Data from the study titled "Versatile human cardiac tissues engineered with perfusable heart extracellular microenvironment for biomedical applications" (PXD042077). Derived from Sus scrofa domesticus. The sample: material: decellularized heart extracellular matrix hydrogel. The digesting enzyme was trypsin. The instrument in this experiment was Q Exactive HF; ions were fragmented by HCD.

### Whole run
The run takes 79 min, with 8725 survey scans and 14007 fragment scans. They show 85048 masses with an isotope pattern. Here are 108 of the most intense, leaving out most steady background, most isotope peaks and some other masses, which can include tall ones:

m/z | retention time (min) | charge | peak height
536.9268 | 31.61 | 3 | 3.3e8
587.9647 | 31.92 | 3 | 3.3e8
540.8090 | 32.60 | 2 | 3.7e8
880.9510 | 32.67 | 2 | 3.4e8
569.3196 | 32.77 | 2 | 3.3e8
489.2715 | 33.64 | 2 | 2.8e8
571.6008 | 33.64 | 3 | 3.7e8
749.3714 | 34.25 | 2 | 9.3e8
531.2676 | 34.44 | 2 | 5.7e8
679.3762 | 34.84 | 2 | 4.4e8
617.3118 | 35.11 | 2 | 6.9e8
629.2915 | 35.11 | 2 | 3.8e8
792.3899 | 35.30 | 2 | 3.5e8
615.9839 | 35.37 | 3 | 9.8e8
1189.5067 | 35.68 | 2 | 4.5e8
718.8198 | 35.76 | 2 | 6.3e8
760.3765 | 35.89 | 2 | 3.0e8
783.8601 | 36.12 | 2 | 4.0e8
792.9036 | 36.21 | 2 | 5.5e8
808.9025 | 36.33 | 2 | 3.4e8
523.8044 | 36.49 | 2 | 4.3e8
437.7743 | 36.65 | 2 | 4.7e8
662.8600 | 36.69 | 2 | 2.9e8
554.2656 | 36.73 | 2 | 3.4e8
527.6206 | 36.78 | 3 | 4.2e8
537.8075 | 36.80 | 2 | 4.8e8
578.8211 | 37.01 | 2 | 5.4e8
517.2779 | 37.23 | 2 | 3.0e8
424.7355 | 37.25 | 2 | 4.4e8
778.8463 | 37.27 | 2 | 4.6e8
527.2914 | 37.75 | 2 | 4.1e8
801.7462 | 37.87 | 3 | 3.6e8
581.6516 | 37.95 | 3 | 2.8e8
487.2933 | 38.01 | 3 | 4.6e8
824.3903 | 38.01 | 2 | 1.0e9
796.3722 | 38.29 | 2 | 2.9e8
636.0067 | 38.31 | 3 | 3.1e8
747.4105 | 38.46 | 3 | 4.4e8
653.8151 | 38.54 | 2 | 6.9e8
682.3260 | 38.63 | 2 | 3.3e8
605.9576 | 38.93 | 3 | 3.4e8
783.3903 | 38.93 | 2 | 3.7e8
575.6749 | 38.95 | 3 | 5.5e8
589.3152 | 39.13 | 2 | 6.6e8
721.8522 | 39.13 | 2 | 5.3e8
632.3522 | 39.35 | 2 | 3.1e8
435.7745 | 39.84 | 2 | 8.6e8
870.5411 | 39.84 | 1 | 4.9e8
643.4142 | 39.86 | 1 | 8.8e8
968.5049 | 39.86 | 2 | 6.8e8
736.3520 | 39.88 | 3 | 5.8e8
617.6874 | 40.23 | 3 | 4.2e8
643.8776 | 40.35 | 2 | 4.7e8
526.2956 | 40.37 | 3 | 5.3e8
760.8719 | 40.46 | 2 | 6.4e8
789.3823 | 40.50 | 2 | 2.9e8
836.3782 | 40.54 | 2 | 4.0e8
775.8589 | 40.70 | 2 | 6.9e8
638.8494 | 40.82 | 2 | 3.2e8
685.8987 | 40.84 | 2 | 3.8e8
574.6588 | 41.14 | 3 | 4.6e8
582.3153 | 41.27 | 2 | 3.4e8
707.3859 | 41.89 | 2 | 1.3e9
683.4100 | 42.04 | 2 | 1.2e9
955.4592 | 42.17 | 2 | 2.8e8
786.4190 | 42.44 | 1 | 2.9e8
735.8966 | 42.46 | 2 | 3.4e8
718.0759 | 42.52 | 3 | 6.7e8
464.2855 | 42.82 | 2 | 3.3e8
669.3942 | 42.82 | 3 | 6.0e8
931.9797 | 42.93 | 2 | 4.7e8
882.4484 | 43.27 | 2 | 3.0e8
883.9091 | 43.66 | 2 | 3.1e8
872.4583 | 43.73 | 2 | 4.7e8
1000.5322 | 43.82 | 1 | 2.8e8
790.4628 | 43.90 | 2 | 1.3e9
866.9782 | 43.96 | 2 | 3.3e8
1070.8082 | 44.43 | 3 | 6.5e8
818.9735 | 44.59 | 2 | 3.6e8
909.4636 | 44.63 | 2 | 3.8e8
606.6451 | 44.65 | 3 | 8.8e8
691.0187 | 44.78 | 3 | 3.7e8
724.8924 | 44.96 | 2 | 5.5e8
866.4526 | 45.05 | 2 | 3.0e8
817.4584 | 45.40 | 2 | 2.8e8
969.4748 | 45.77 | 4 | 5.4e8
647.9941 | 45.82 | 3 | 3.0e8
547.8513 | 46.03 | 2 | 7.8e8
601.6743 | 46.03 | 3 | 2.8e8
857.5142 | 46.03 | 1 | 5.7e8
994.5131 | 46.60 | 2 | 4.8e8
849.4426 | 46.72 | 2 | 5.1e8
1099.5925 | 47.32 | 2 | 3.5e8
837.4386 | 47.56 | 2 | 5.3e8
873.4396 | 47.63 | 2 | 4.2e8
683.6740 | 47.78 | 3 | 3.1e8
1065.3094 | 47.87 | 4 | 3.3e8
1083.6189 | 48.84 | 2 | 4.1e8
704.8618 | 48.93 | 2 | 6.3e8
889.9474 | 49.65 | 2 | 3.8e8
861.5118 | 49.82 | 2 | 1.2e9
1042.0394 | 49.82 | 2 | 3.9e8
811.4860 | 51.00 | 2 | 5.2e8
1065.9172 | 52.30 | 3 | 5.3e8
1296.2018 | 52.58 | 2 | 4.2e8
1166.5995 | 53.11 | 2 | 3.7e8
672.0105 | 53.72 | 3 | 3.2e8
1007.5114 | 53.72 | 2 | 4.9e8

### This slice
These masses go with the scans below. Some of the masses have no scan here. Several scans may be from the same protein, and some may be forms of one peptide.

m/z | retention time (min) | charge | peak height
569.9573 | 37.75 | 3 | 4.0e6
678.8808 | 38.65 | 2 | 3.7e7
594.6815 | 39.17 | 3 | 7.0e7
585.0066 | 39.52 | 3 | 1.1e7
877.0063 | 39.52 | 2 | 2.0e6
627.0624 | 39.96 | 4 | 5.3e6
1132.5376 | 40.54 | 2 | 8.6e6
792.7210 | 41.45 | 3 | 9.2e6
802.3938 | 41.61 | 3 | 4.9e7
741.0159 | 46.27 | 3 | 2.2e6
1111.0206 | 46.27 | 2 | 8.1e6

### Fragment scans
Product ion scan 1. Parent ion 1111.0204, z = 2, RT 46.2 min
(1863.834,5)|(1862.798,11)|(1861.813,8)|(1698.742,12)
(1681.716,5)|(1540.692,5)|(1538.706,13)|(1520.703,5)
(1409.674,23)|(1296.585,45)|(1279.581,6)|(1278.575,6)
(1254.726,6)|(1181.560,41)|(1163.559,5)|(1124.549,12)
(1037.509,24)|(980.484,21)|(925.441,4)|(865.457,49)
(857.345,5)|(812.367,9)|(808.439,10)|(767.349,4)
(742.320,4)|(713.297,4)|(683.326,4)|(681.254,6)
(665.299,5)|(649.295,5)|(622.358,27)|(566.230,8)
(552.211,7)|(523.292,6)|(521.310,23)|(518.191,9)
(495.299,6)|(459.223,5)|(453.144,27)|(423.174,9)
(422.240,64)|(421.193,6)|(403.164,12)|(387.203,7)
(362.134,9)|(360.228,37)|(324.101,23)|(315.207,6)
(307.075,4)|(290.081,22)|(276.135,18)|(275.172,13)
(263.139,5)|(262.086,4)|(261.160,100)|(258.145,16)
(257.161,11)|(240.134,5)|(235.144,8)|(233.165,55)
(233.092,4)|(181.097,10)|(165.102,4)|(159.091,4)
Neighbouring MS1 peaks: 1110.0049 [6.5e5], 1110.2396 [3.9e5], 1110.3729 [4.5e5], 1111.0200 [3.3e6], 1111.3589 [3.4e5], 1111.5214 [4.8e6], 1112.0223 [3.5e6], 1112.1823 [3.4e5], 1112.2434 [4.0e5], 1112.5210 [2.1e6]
Fragment assignments:
275.172,y2+
422.240,y3+
521.310,y4+
622.358,y5+
808.439,y6+
865.457,y7+
980.484,y8+
1037.509,y9+
1124.549,y10+
1181.560,y11+
1296.585,y12+
1409.674,y13+
1538.706,y14+
1698.742,y15+
1861.813,y16+
261.160,b2+
360.228,b3+
523.292,b4+
683.326,b5+
812.367,b6+
925.441,b7+
257.161,y2-H2O+
258.145,y2-NH3+
1163.559,y11-H2O+
1278.575,y12-H2O+
1520.703,y14-H2O+
1681.716,y15-NH3+
233.165,a2+
495.299,a4+
235.144,internal VY-CO
262.086,internal C[Carbamidomethyl]E-CO
263.139,internal VY
276.135,internal FQ
290.081,internal C[Carbamidomethyl]E
324.101,internal YC[Carbamidomethyl]
387.203,internal WTV
403.164,internal C[Carbamidomethyl]EI
453.144,internal YC[Carbamidomethyl]E
518.191,internal C[Carbamidomethyl]EID
552.211,internal VYC[Carbamidomethyl]E
566.230,internal YC[Carbamidomethyl]EI
159.091,W immonium
1279.581,y12-H2O+ 13C
Possible identities:
* FLVYC[Carbamidomethyl]EIDGSGN[Deamidated]GWTVFQK (very strong, 99%)
From: Fibrinogen gamma chain (FGG, A0A8D1JIK3)

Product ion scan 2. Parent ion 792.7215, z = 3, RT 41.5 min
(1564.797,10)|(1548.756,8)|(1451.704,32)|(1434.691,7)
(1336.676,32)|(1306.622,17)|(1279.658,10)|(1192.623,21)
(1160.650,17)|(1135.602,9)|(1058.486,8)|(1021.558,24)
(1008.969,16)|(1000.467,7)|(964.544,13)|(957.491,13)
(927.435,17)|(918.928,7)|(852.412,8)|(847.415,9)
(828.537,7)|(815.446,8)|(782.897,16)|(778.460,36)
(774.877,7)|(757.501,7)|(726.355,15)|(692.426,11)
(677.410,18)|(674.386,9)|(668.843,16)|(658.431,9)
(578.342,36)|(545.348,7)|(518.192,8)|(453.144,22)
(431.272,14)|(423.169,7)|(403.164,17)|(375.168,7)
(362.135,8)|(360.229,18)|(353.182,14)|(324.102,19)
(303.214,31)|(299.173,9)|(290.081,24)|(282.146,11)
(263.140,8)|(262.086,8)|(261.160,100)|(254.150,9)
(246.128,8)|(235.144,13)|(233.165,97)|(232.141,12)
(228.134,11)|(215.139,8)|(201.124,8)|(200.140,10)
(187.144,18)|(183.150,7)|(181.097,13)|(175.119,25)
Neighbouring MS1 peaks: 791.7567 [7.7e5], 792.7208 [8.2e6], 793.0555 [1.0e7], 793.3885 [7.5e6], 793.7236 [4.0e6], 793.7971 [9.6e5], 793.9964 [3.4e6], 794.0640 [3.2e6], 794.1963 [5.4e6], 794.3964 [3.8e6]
Compared with scan 1, this peptide measures about 155.12 Da heavier. Shared peaks include that scan's b2+ and b3+. Moved by the same mass: scan 1's y8+ to 1135.602 (y9+ here), y9+ to 1192.623 (y10+ here), y10+ to 1279.658 (y11+ here), y11+ to 1336.676 (y12+ here), y12+ to 1451.704 (y13+ here).
Fragment assignments:
175.119,y1+
303.214,y2+
431.272,y3+
578.342,y4+
677.410,y5+
778.460,y6+
964.544,y7+
1021.558,y8+
1135.602,y9+
1192.623,y10+
1279.658,y11+
1336.676,y12+
668.843,y12++
1451.704,y13+
726.355,y13++
1564.797,y14+
782.897,y14++
847.415,y15++
927.435,y16++
1008.969,y17++
261.160,b2+
360.229,b3+
918.928,y16-NH3++
233.165,a2+
201.124,internal TV
235.144,internal VY-CO
262.086,internal C[Carbamidomethyl]E-CO
263.140,internal VY
290.081,internal C[Carbamidomethyl]E
324.102,internal YC[Carbamidomethyl]
403.164,internal C[Carbamidomethyl]EI
423.169,internal VYC[Carbamidomethyl]
453.144,internal YC[Carbamidomethyl]E
518.192,internal C[Carbamidomethyl]EID
Possible identities:
* FLVYC[Carbamidomethyl]EIDGSGNGWTVFQKR (very strong, 99%)
From: Fibrinogen gamma chain (FGG, A0A8D1JIK3)

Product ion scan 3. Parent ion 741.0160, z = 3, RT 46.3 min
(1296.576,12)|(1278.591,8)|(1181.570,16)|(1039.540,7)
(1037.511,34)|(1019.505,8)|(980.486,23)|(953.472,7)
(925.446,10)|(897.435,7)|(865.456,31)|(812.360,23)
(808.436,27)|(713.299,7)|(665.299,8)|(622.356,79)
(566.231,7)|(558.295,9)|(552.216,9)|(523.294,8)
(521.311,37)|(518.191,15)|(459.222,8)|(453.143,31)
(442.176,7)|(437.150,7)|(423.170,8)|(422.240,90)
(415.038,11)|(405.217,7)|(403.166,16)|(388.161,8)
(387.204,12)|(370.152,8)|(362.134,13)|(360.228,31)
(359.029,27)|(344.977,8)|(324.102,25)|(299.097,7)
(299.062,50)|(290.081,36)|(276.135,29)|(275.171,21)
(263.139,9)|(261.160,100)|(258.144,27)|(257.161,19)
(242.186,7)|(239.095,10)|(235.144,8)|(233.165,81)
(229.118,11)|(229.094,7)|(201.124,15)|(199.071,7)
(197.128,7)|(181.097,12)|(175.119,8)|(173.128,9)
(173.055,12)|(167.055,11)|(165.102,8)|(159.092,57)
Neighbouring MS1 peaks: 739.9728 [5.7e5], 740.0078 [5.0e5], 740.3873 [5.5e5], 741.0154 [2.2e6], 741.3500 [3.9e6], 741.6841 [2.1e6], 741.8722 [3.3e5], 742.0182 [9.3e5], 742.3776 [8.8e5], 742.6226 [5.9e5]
Same neutral mass as scan 1, in a different charge state and at about the same time. Recurring here: scan 1's y4+, y5+, y6+, y7+, y8+, y9+, y11+ and y12+.
Fragment assignments:
275.171,y2+
422.240,y3+
521.311,y4+
622.356,y5+
808.436,y6+
865.456,y7+
980.486,y8+
1037.511,y9+
1181.570,y11+
1296.576,y12+
261.160,b2+
360.228,b3+
523.294,b4+
812.360,b6+
925.446,b7+
257.161,y2-H2O+
258.144,y2-NH3+
405.217,y3-NH3+
1019.505,y9-H2O+
1278.591,y12-H2O+
233.165,a2+
173.055,internal DG
173.128,internal TV-CO
201.124,internal TV
229.118,internal ID
235.144,internal VY-CO
263.139,internal VY
276.135,internal FQ
290.081,internal C[Carbamidomethyl]E
324.102,internal YC[Carbamidomethyl]
387.204,internal WTV
403.166,internal C[Carbamidomethyl]EI
423.170,internal VYC[Carbamidomethyl]
453.143,internal YC[Carbamidomethyl]E
518.191,internal C[Carbamidomethyl]EID
552.216,internal VYC[Carbamidomethyl]E
566.231,internal YC[Carbamidomethyl]EI
159.092,W immonium
Possible identities:
* FLVYC[Carbamidomethyl]EIDGSGN[Deamidated]GWTVFQK (very strong, 99%)
From: Fibrinogen gamma chain (FGG, A0A8D1JIK3)

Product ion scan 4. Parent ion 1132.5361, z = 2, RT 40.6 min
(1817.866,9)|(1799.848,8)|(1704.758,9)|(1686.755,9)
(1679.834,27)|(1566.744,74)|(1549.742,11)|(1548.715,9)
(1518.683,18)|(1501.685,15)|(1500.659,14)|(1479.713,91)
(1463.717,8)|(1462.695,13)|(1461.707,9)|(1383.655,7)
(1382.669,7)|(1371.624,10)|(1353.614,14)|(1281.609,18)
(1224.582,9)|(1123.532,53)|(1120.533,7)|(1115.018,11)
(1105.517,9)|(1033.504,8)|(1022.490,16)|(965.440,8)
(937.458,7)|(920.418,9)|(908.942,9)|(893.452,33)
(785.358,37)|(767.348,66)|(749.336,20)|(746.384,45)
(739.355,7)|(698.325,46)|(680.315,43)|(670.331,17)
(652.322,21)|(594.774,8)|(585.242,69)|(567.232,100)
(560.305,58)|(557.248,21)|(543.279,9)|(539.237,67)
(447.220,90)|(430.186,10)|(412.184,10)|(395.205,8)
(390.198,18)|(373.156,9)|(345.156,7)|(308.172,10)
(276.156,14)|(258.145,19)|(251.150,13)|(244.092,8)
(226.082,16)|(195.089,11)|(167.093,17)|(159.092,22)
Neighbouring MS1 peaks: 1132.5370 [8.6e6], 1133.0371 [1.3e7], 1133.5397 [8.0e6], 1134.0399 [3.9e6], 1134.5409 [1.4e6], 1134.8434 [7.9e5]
Fragment assignments:
276.156,y2+
390.198,y3+
447.220,y4+
560.305,y5+
746.384,y6+
893.452,y7+
1022.490,y8+
1123.532,y9+
1224.582,y10+
1281.609,y11+
1382.669,y12+
1479.713,y13+
1566.744,y14+
1679.834,y15+
908.942,y16++
937.458,y17++
244.092,b2+
585.242,b5+
698.325,b6+
785.358,b7+
1371.624,b13+
1518.683,b14+
1704.758,b15+
1817.866,b16+
258.145,y2-H2O+
543.279,y5-NH3+
1461.707,y13-H2O+
1462.695,y13-NH3+
226.082,b2-H2O+
567.232,b5-H2O+
680.315,b6-H2O+
767.348,b7-H2O+
965.440,b9-H2O+
1353.614,b13-H2O+
1686.755,b15-H2O+
1799.848,b16-H2O+
557.248,a5+
670.331,a6+
167.093,internal GH-CO
195.089,internal GH
251.150,internal HL
308.172,internal GHL
395.205,internal GHLS
159.092,W immonium
Possible identities:
* [Carbamidomethyl]-EGFGHLSPTGTTEFWLGNEK (weak, 55%)
* E[Carbamidomethyl]GFGHLSPTGTTEFWLGNEK (very weak, 10%)
* another sequence or form (very weak, 35%)
From: Fibrinogen gamma chain (FGG, A0A8D1JIK3), if the peptide is right

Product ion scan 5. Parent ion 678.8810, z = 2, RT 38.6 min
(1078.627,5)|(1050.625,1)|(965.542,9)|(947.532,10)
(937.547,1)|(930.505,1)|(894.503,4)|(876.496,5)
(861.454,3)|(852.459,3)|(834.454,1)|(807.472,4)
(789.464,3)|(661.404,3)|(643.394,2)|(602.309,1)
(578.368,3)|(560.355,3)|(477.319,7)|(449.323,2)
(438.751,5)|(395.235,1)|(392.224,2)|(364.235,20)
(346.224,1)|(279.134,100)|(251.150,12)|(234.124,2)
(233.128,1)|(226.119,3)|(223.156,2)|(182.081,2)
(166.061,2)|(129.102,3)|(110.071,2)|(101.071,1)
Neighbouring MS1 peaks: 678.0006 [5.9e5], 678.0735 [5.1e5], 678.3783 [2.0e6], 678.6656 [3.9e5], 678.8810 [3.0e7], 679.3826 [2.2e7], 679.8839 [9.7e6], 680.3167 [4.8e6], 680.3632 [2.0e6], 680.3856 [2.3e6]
Fragment assignments:
182.081,y1+
279.134,y2+
251.150,b2+
364.235,b3+
477.319,b4+
578.368,b5+
807.472,b7+
894.503,b8+
965.542,b9+
1078.627,b10+
346.224,b3-H2O+
560.355,b5-H2O+
661.404,b6-H2O+
789.464,b7-H2O+
395.235,b7-H2O++
876.496,b8-H2O+
438.751,b8-H2O++
947.532,b9-H2O+
223.156,a2+
449.323,a4+
937.547,a9+
1050.625,a10+
101.071,Q immonium
110.071,H immonium
Possible identities:
* IHLITTQSAIPY (very strong, 99%)
From: Fibrinogen gamma chain (FGG, A0A8D1JIK3)

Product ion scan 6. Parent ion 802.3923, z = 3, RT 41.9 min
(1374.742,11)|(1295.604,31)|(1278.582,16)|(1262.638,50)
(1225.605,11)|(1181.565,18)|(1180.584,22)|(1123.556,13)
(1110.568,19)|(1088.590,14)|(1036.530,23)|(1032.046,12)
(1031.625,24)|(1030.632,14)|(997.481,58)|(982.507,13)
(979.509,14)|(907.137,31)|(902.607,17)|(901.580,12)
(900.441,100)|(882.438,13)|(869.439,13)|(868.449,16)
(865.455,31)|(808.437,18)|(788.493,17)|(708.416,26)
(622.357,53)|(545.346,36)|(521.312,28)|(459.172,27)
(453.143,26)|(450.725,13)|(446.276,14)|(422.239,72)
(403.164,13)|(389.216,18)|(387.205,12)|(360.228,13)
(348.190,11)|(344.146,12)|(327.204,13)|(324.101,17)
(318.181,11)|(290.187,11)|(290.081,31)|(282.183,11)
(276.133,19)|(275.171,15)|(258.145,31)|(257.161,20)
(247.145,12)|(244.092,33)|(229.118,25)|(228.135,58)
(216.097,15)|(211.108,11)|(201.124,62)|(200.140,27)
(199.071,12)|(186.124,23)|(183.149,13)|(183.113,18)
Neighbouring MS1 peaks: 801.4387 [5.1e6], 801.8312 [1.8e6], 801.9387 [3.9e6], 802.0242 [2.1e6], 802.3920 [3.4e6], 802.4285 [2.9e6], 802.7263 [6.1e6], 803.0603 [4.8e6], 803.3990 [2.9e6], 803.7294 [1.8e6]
Against scan 1, the neutral mass is about 184.13 Da heavier. Shared peaks include scan 1's y2+, y3+, y4+, y5+, y6+ and y7+.
Fragment assignments:
275.171,y2+
422.239,y3+
521.312,y4+
622.357,y5+
808.437,y6+
865.455,y7+
979.509,y8+
1036.530,y9+
1123.556,y10+
1180.584,y11+
1295.604,y12+
186.124,b1+
446.276,b3+
545.346,b4+
708.416,b5+
868.449,b6+
997.481,b7+
1110.568,b8+
1225.605,b9+
257.161,y2-H2O+
258.145,y2-NH3+
1278.582,y12-NH3+
348.190,internal TVF
360.228,internal FLV
387.205,internal WTV
403.164,internal C[Carbamidomethyl]EI
453.143,internal YC[Carbamidomethyl]E
Possible identities:
* [Carbamidomethyl]-KFLVYC[Carbamidomethyl]EIDGSGNGWTVFQK (moderate, 80%)
* K[Carbamidomethyl]FLVYC[Carbamidomethyl]EIDGSGNGWTVFQK (very weak, 5%)
From: Fibrinogen gamma chain (FGG, A0A8D1JIK3)

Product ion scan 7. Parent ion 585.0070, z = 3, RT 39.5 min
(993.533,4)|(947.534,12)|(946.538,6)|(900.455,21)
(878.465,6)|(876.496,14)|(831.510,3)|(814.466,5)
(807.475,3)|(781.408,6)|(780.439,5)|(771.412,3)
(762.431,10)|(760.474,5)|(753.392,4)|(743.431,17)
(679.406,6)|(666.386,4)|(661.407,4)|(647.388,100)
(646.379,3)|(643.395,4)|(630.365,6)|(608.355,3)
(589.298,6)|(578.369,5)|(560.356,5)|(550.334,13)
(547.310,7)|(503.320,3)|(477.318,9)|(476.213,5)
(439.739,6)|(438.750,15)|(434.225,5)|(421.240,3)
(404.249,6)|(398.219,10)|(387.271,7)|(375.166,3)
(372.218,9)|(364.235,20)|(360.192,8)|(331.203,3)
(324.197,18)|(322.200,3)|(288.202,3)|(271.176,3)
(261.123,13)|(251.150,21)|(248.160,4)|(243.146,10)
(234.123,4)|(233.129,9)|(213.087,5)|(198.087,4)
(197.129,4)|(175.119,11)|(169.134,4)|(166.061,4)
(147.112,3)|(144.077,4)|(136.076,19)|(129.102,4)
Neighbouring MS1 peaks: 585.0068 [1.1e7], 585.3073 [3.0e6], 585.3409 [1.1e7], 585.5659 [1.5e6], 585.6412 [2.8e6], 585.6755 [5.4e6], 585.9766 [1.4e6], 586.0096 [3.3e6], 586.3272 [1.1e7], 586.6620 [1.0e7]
Compared with scan 5, the neutral mass is about 396.25 Da heavier. Recurring here: scan 5's b2+, b3+, b4+, b5+ and b7+.
Fragment assignments:
175.119,y1+
288.202,y2+
387.271,y3+
550.334,y4+
647.388,y5+
324.197,y5++
760.474,y6+
831.510,y7+
946.538,y8+
547.310,y14+++
251.150,b2+
364.235,b3+
477.318,b4+
578.369,b5+
807.475,b7+
993.533,b9+
271.176,y2-NH3+
630.365,y5-NH3+
560.356,b5-H2O+
661.407,b6-H2O+
331.203,b6-H2O++
233.129,internal PY-CO
261.123,internal PY
360.192,internal PYV
136.076,Y immonium
Possible identities:
* IHLITTQS[Formyl]AIPYVLR (strong, 90%)
From: Fibrinogen gamma chain (FGG, A0A8D1JIK3)

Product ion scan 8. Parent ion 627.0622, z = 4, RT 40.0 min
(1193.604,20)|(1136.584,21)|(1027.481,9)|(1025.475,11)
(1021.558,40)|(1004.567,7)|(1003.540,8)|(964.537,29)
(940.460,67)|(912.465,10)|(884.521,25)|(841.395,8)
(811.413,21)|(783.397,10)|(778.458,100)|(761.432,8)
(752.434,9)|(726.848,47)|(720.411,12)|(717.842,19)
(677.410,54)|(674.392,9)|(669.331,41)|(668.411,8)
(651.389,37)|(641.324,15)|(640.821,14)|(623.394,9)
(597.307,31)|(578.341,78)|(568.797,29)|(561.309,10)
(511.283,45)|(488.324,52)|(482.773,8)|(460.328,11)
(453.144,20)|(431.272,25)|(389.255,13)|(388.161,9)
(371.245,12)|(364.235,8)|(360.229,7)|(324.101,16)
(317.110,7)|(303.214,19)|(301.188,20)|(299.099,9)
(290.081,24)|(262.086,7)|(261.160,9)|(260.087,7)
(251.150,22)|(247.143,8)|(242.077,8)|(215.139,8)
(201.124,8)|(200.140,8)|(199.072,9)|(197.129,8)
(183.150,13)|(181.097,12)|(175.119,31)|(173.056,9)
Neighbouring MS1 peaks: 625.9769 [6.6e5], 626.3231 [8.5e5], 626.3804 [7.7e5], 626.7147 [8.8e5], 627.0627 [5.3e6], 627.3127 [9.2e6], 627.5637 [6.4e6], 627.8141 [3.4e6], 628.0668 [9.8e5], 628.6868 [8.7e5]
Relative to scan 2, this peptide measures about 129.08 Da heavier. Shared peaks include scan 2's y1+, y2+, y3+, y4+, y5+, y6+, y7+ and y8+.
Fragment assignments:
175.119,y1+
303.214,y2+
431.272,y3+
578.341,y4+
677.410,y5+
778.458,y6+
964.537,y7+
482.773,y7++
1021.558,y8+
511.283,y8++
1136.584,y9+
568.797,y9++
1193.604,y10+
597.307,y10++
640.821,y11++
669.331,y12++
726.848,y13++
783.397,y14++
389.255,b3+
488.324,b4+
651.389,b5+
811.413,b6+
940.460,b7+
761.432,y6-NH3+
1003.540,y8-H2O+
717.842,y13-H2O++
371.245,b3-H2O+
460.328,a4+
623.394,a5+
912.465,a7+
173.056,internal DG
201.124,internal TV
242.077,internal DGS-H2O
247.143,internal VF
260.087,internal DGS
261.160,internal FL
262.086,internal C[Carbamidomethyl]E-CO
290.081,internal C[Carbamidomethyl]E
317.110,internal DGSG
324.101,internal YC[Carbamidomethyl]
360.229,internal FLV
453.144,internal YC[Carbamidomethyl]E
641.324,y11++ 13C
Possible identities:
* KFLVYC[Carbamidomethyl]EIDGSGN[Deamidated]GWTVFQKR (very strong, 99%)
From: Fibrinogen gamma chain (FGG, A0A8D1JIK3)

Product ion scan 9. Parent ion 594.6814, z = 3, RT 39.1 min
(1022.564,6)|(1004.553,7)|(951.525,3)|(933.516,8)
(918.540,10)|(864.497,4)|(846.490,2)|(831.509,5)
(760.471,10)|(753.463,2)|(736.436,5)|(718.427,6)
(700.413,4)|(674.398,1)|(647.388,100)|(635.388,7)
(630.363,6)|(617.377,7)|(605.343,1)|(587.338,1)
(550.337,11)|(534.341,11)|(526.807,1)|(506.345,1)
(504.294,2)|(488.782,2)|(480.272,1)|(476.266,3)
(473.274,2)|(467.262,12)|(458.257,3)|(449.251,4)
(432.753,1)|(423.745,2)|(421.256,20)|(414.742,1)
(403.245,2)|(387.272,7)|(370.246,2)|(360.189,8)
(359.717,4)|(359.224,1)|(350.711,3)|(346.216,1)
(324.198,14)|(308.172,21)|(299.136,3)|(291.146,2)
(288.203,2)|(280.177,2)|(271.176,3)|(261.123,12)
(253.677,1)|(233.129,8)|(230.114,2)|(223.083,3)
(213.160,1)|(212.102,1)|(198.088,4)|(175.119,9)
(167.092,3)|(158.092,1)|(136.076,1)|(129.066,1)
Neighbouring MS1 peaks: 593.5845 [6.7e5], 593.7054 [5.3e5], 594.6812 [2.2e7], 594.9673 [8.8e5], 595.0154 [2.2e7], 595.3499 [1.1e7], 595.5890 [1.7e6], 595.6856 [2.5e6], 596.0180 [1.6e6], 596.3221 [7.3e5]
Fragment assignments:
175.119,y1+
288.203,y2+
387.272,y3+
550.337,y4+
647.388,y5+
324.198,y5++
760.471,y6+
831.509,y7+
918.540,y8+
308.172,b2+
421.256,b3+
534.341,b4+
635.388,b5+
736.436,b6+
864.497,b7+
432.753,b7++
951.525,b8+
476.266,b8++
1022.564,b9+
158.092,y1-NH3+
271.176,y2-NH3+
370.246,y3-NH3+
630.363,y5-NH3+
403.245,b3-H2O+
617.377,b5-H2O+
718.427,b6-H2O+
359.717,b6-H2O++
846.490,b7-H2O+
423.745,b7-H2O++
933.516,b8-H2O+
467.262,b8-H2O++
1004.553,b9-H2O+
280.177,a2+
506.345,a4+
212.102,internal TQ-H2O
213.160,internal VL
230.114,internal TQ
233.129,internal PY-CO
261.123,internal PY
473.274,internal IPYV
136.076,Y immonium
Possible identities:
* [Carbamidomethyl]-IHLITTQSAIPYVLR (weak, 45%)
* IH[Carbamidomethyl]LITTQSAIPYVLR (very weak, 30%)
* another sequence or form (very weak, 25%)
From: Fibrinogen gamma chain (FGG, A0A8D1JIK3), if the peptide is right

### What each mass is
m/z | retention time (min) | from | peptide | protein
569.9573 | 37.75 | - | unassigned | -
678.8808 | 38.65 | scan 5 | IHLITTQSAIPY | FGG
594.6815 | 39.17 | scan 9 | [Carbamidomethyl]-IHLITTQSAIPYVLR (only a guess) | FGG, if the peptide is right
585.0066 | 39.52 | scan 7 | IHLITTQS[Formyl]AIPYVLR | FGG
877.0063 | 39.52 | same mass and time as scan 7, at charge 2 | IHLITTQS[Formyl]AIPYVLR | FGG
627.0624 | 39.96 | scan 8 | KFLVYC[Carbamidomethyl]EIDGSGN[Deamidated]GWTVFQKR | FGG
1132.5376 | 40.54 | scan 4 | [Carbamidomethyl]-EGFGHLSPTGTTEFWLGNEK (uncertain) | FGG, if the peptide is right
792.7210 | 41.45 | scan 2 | FLVYC[Carbamidomethyl]EIDGSGNGWTVFQKR | FGG
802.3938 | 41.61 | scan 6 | [Carbamidomethyl]-KFLVYC[Carbamidomethyl]EIDGSGNGWTVFQK (site uncertain) | FGG
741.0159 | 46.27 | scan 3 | FLVYC[Carbamidomethyl]EIDGSGN[Deamidated]GWTVFQK | FGG
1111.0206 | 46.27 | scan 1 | FLVYC[Carbamidomethyl]EIDGSGN[Deamidated]GWTVFQK | FGG

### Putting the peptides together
- Scans 1, 2, 3, 5, 6, 7 and 8: 6 peptides of Fibrinogen gamma chain (FGG, A0A8D1JIK3). These scans cover residues 204-224 and 260-274 of its 454 residues. Scans 4 and 9 may belong here too.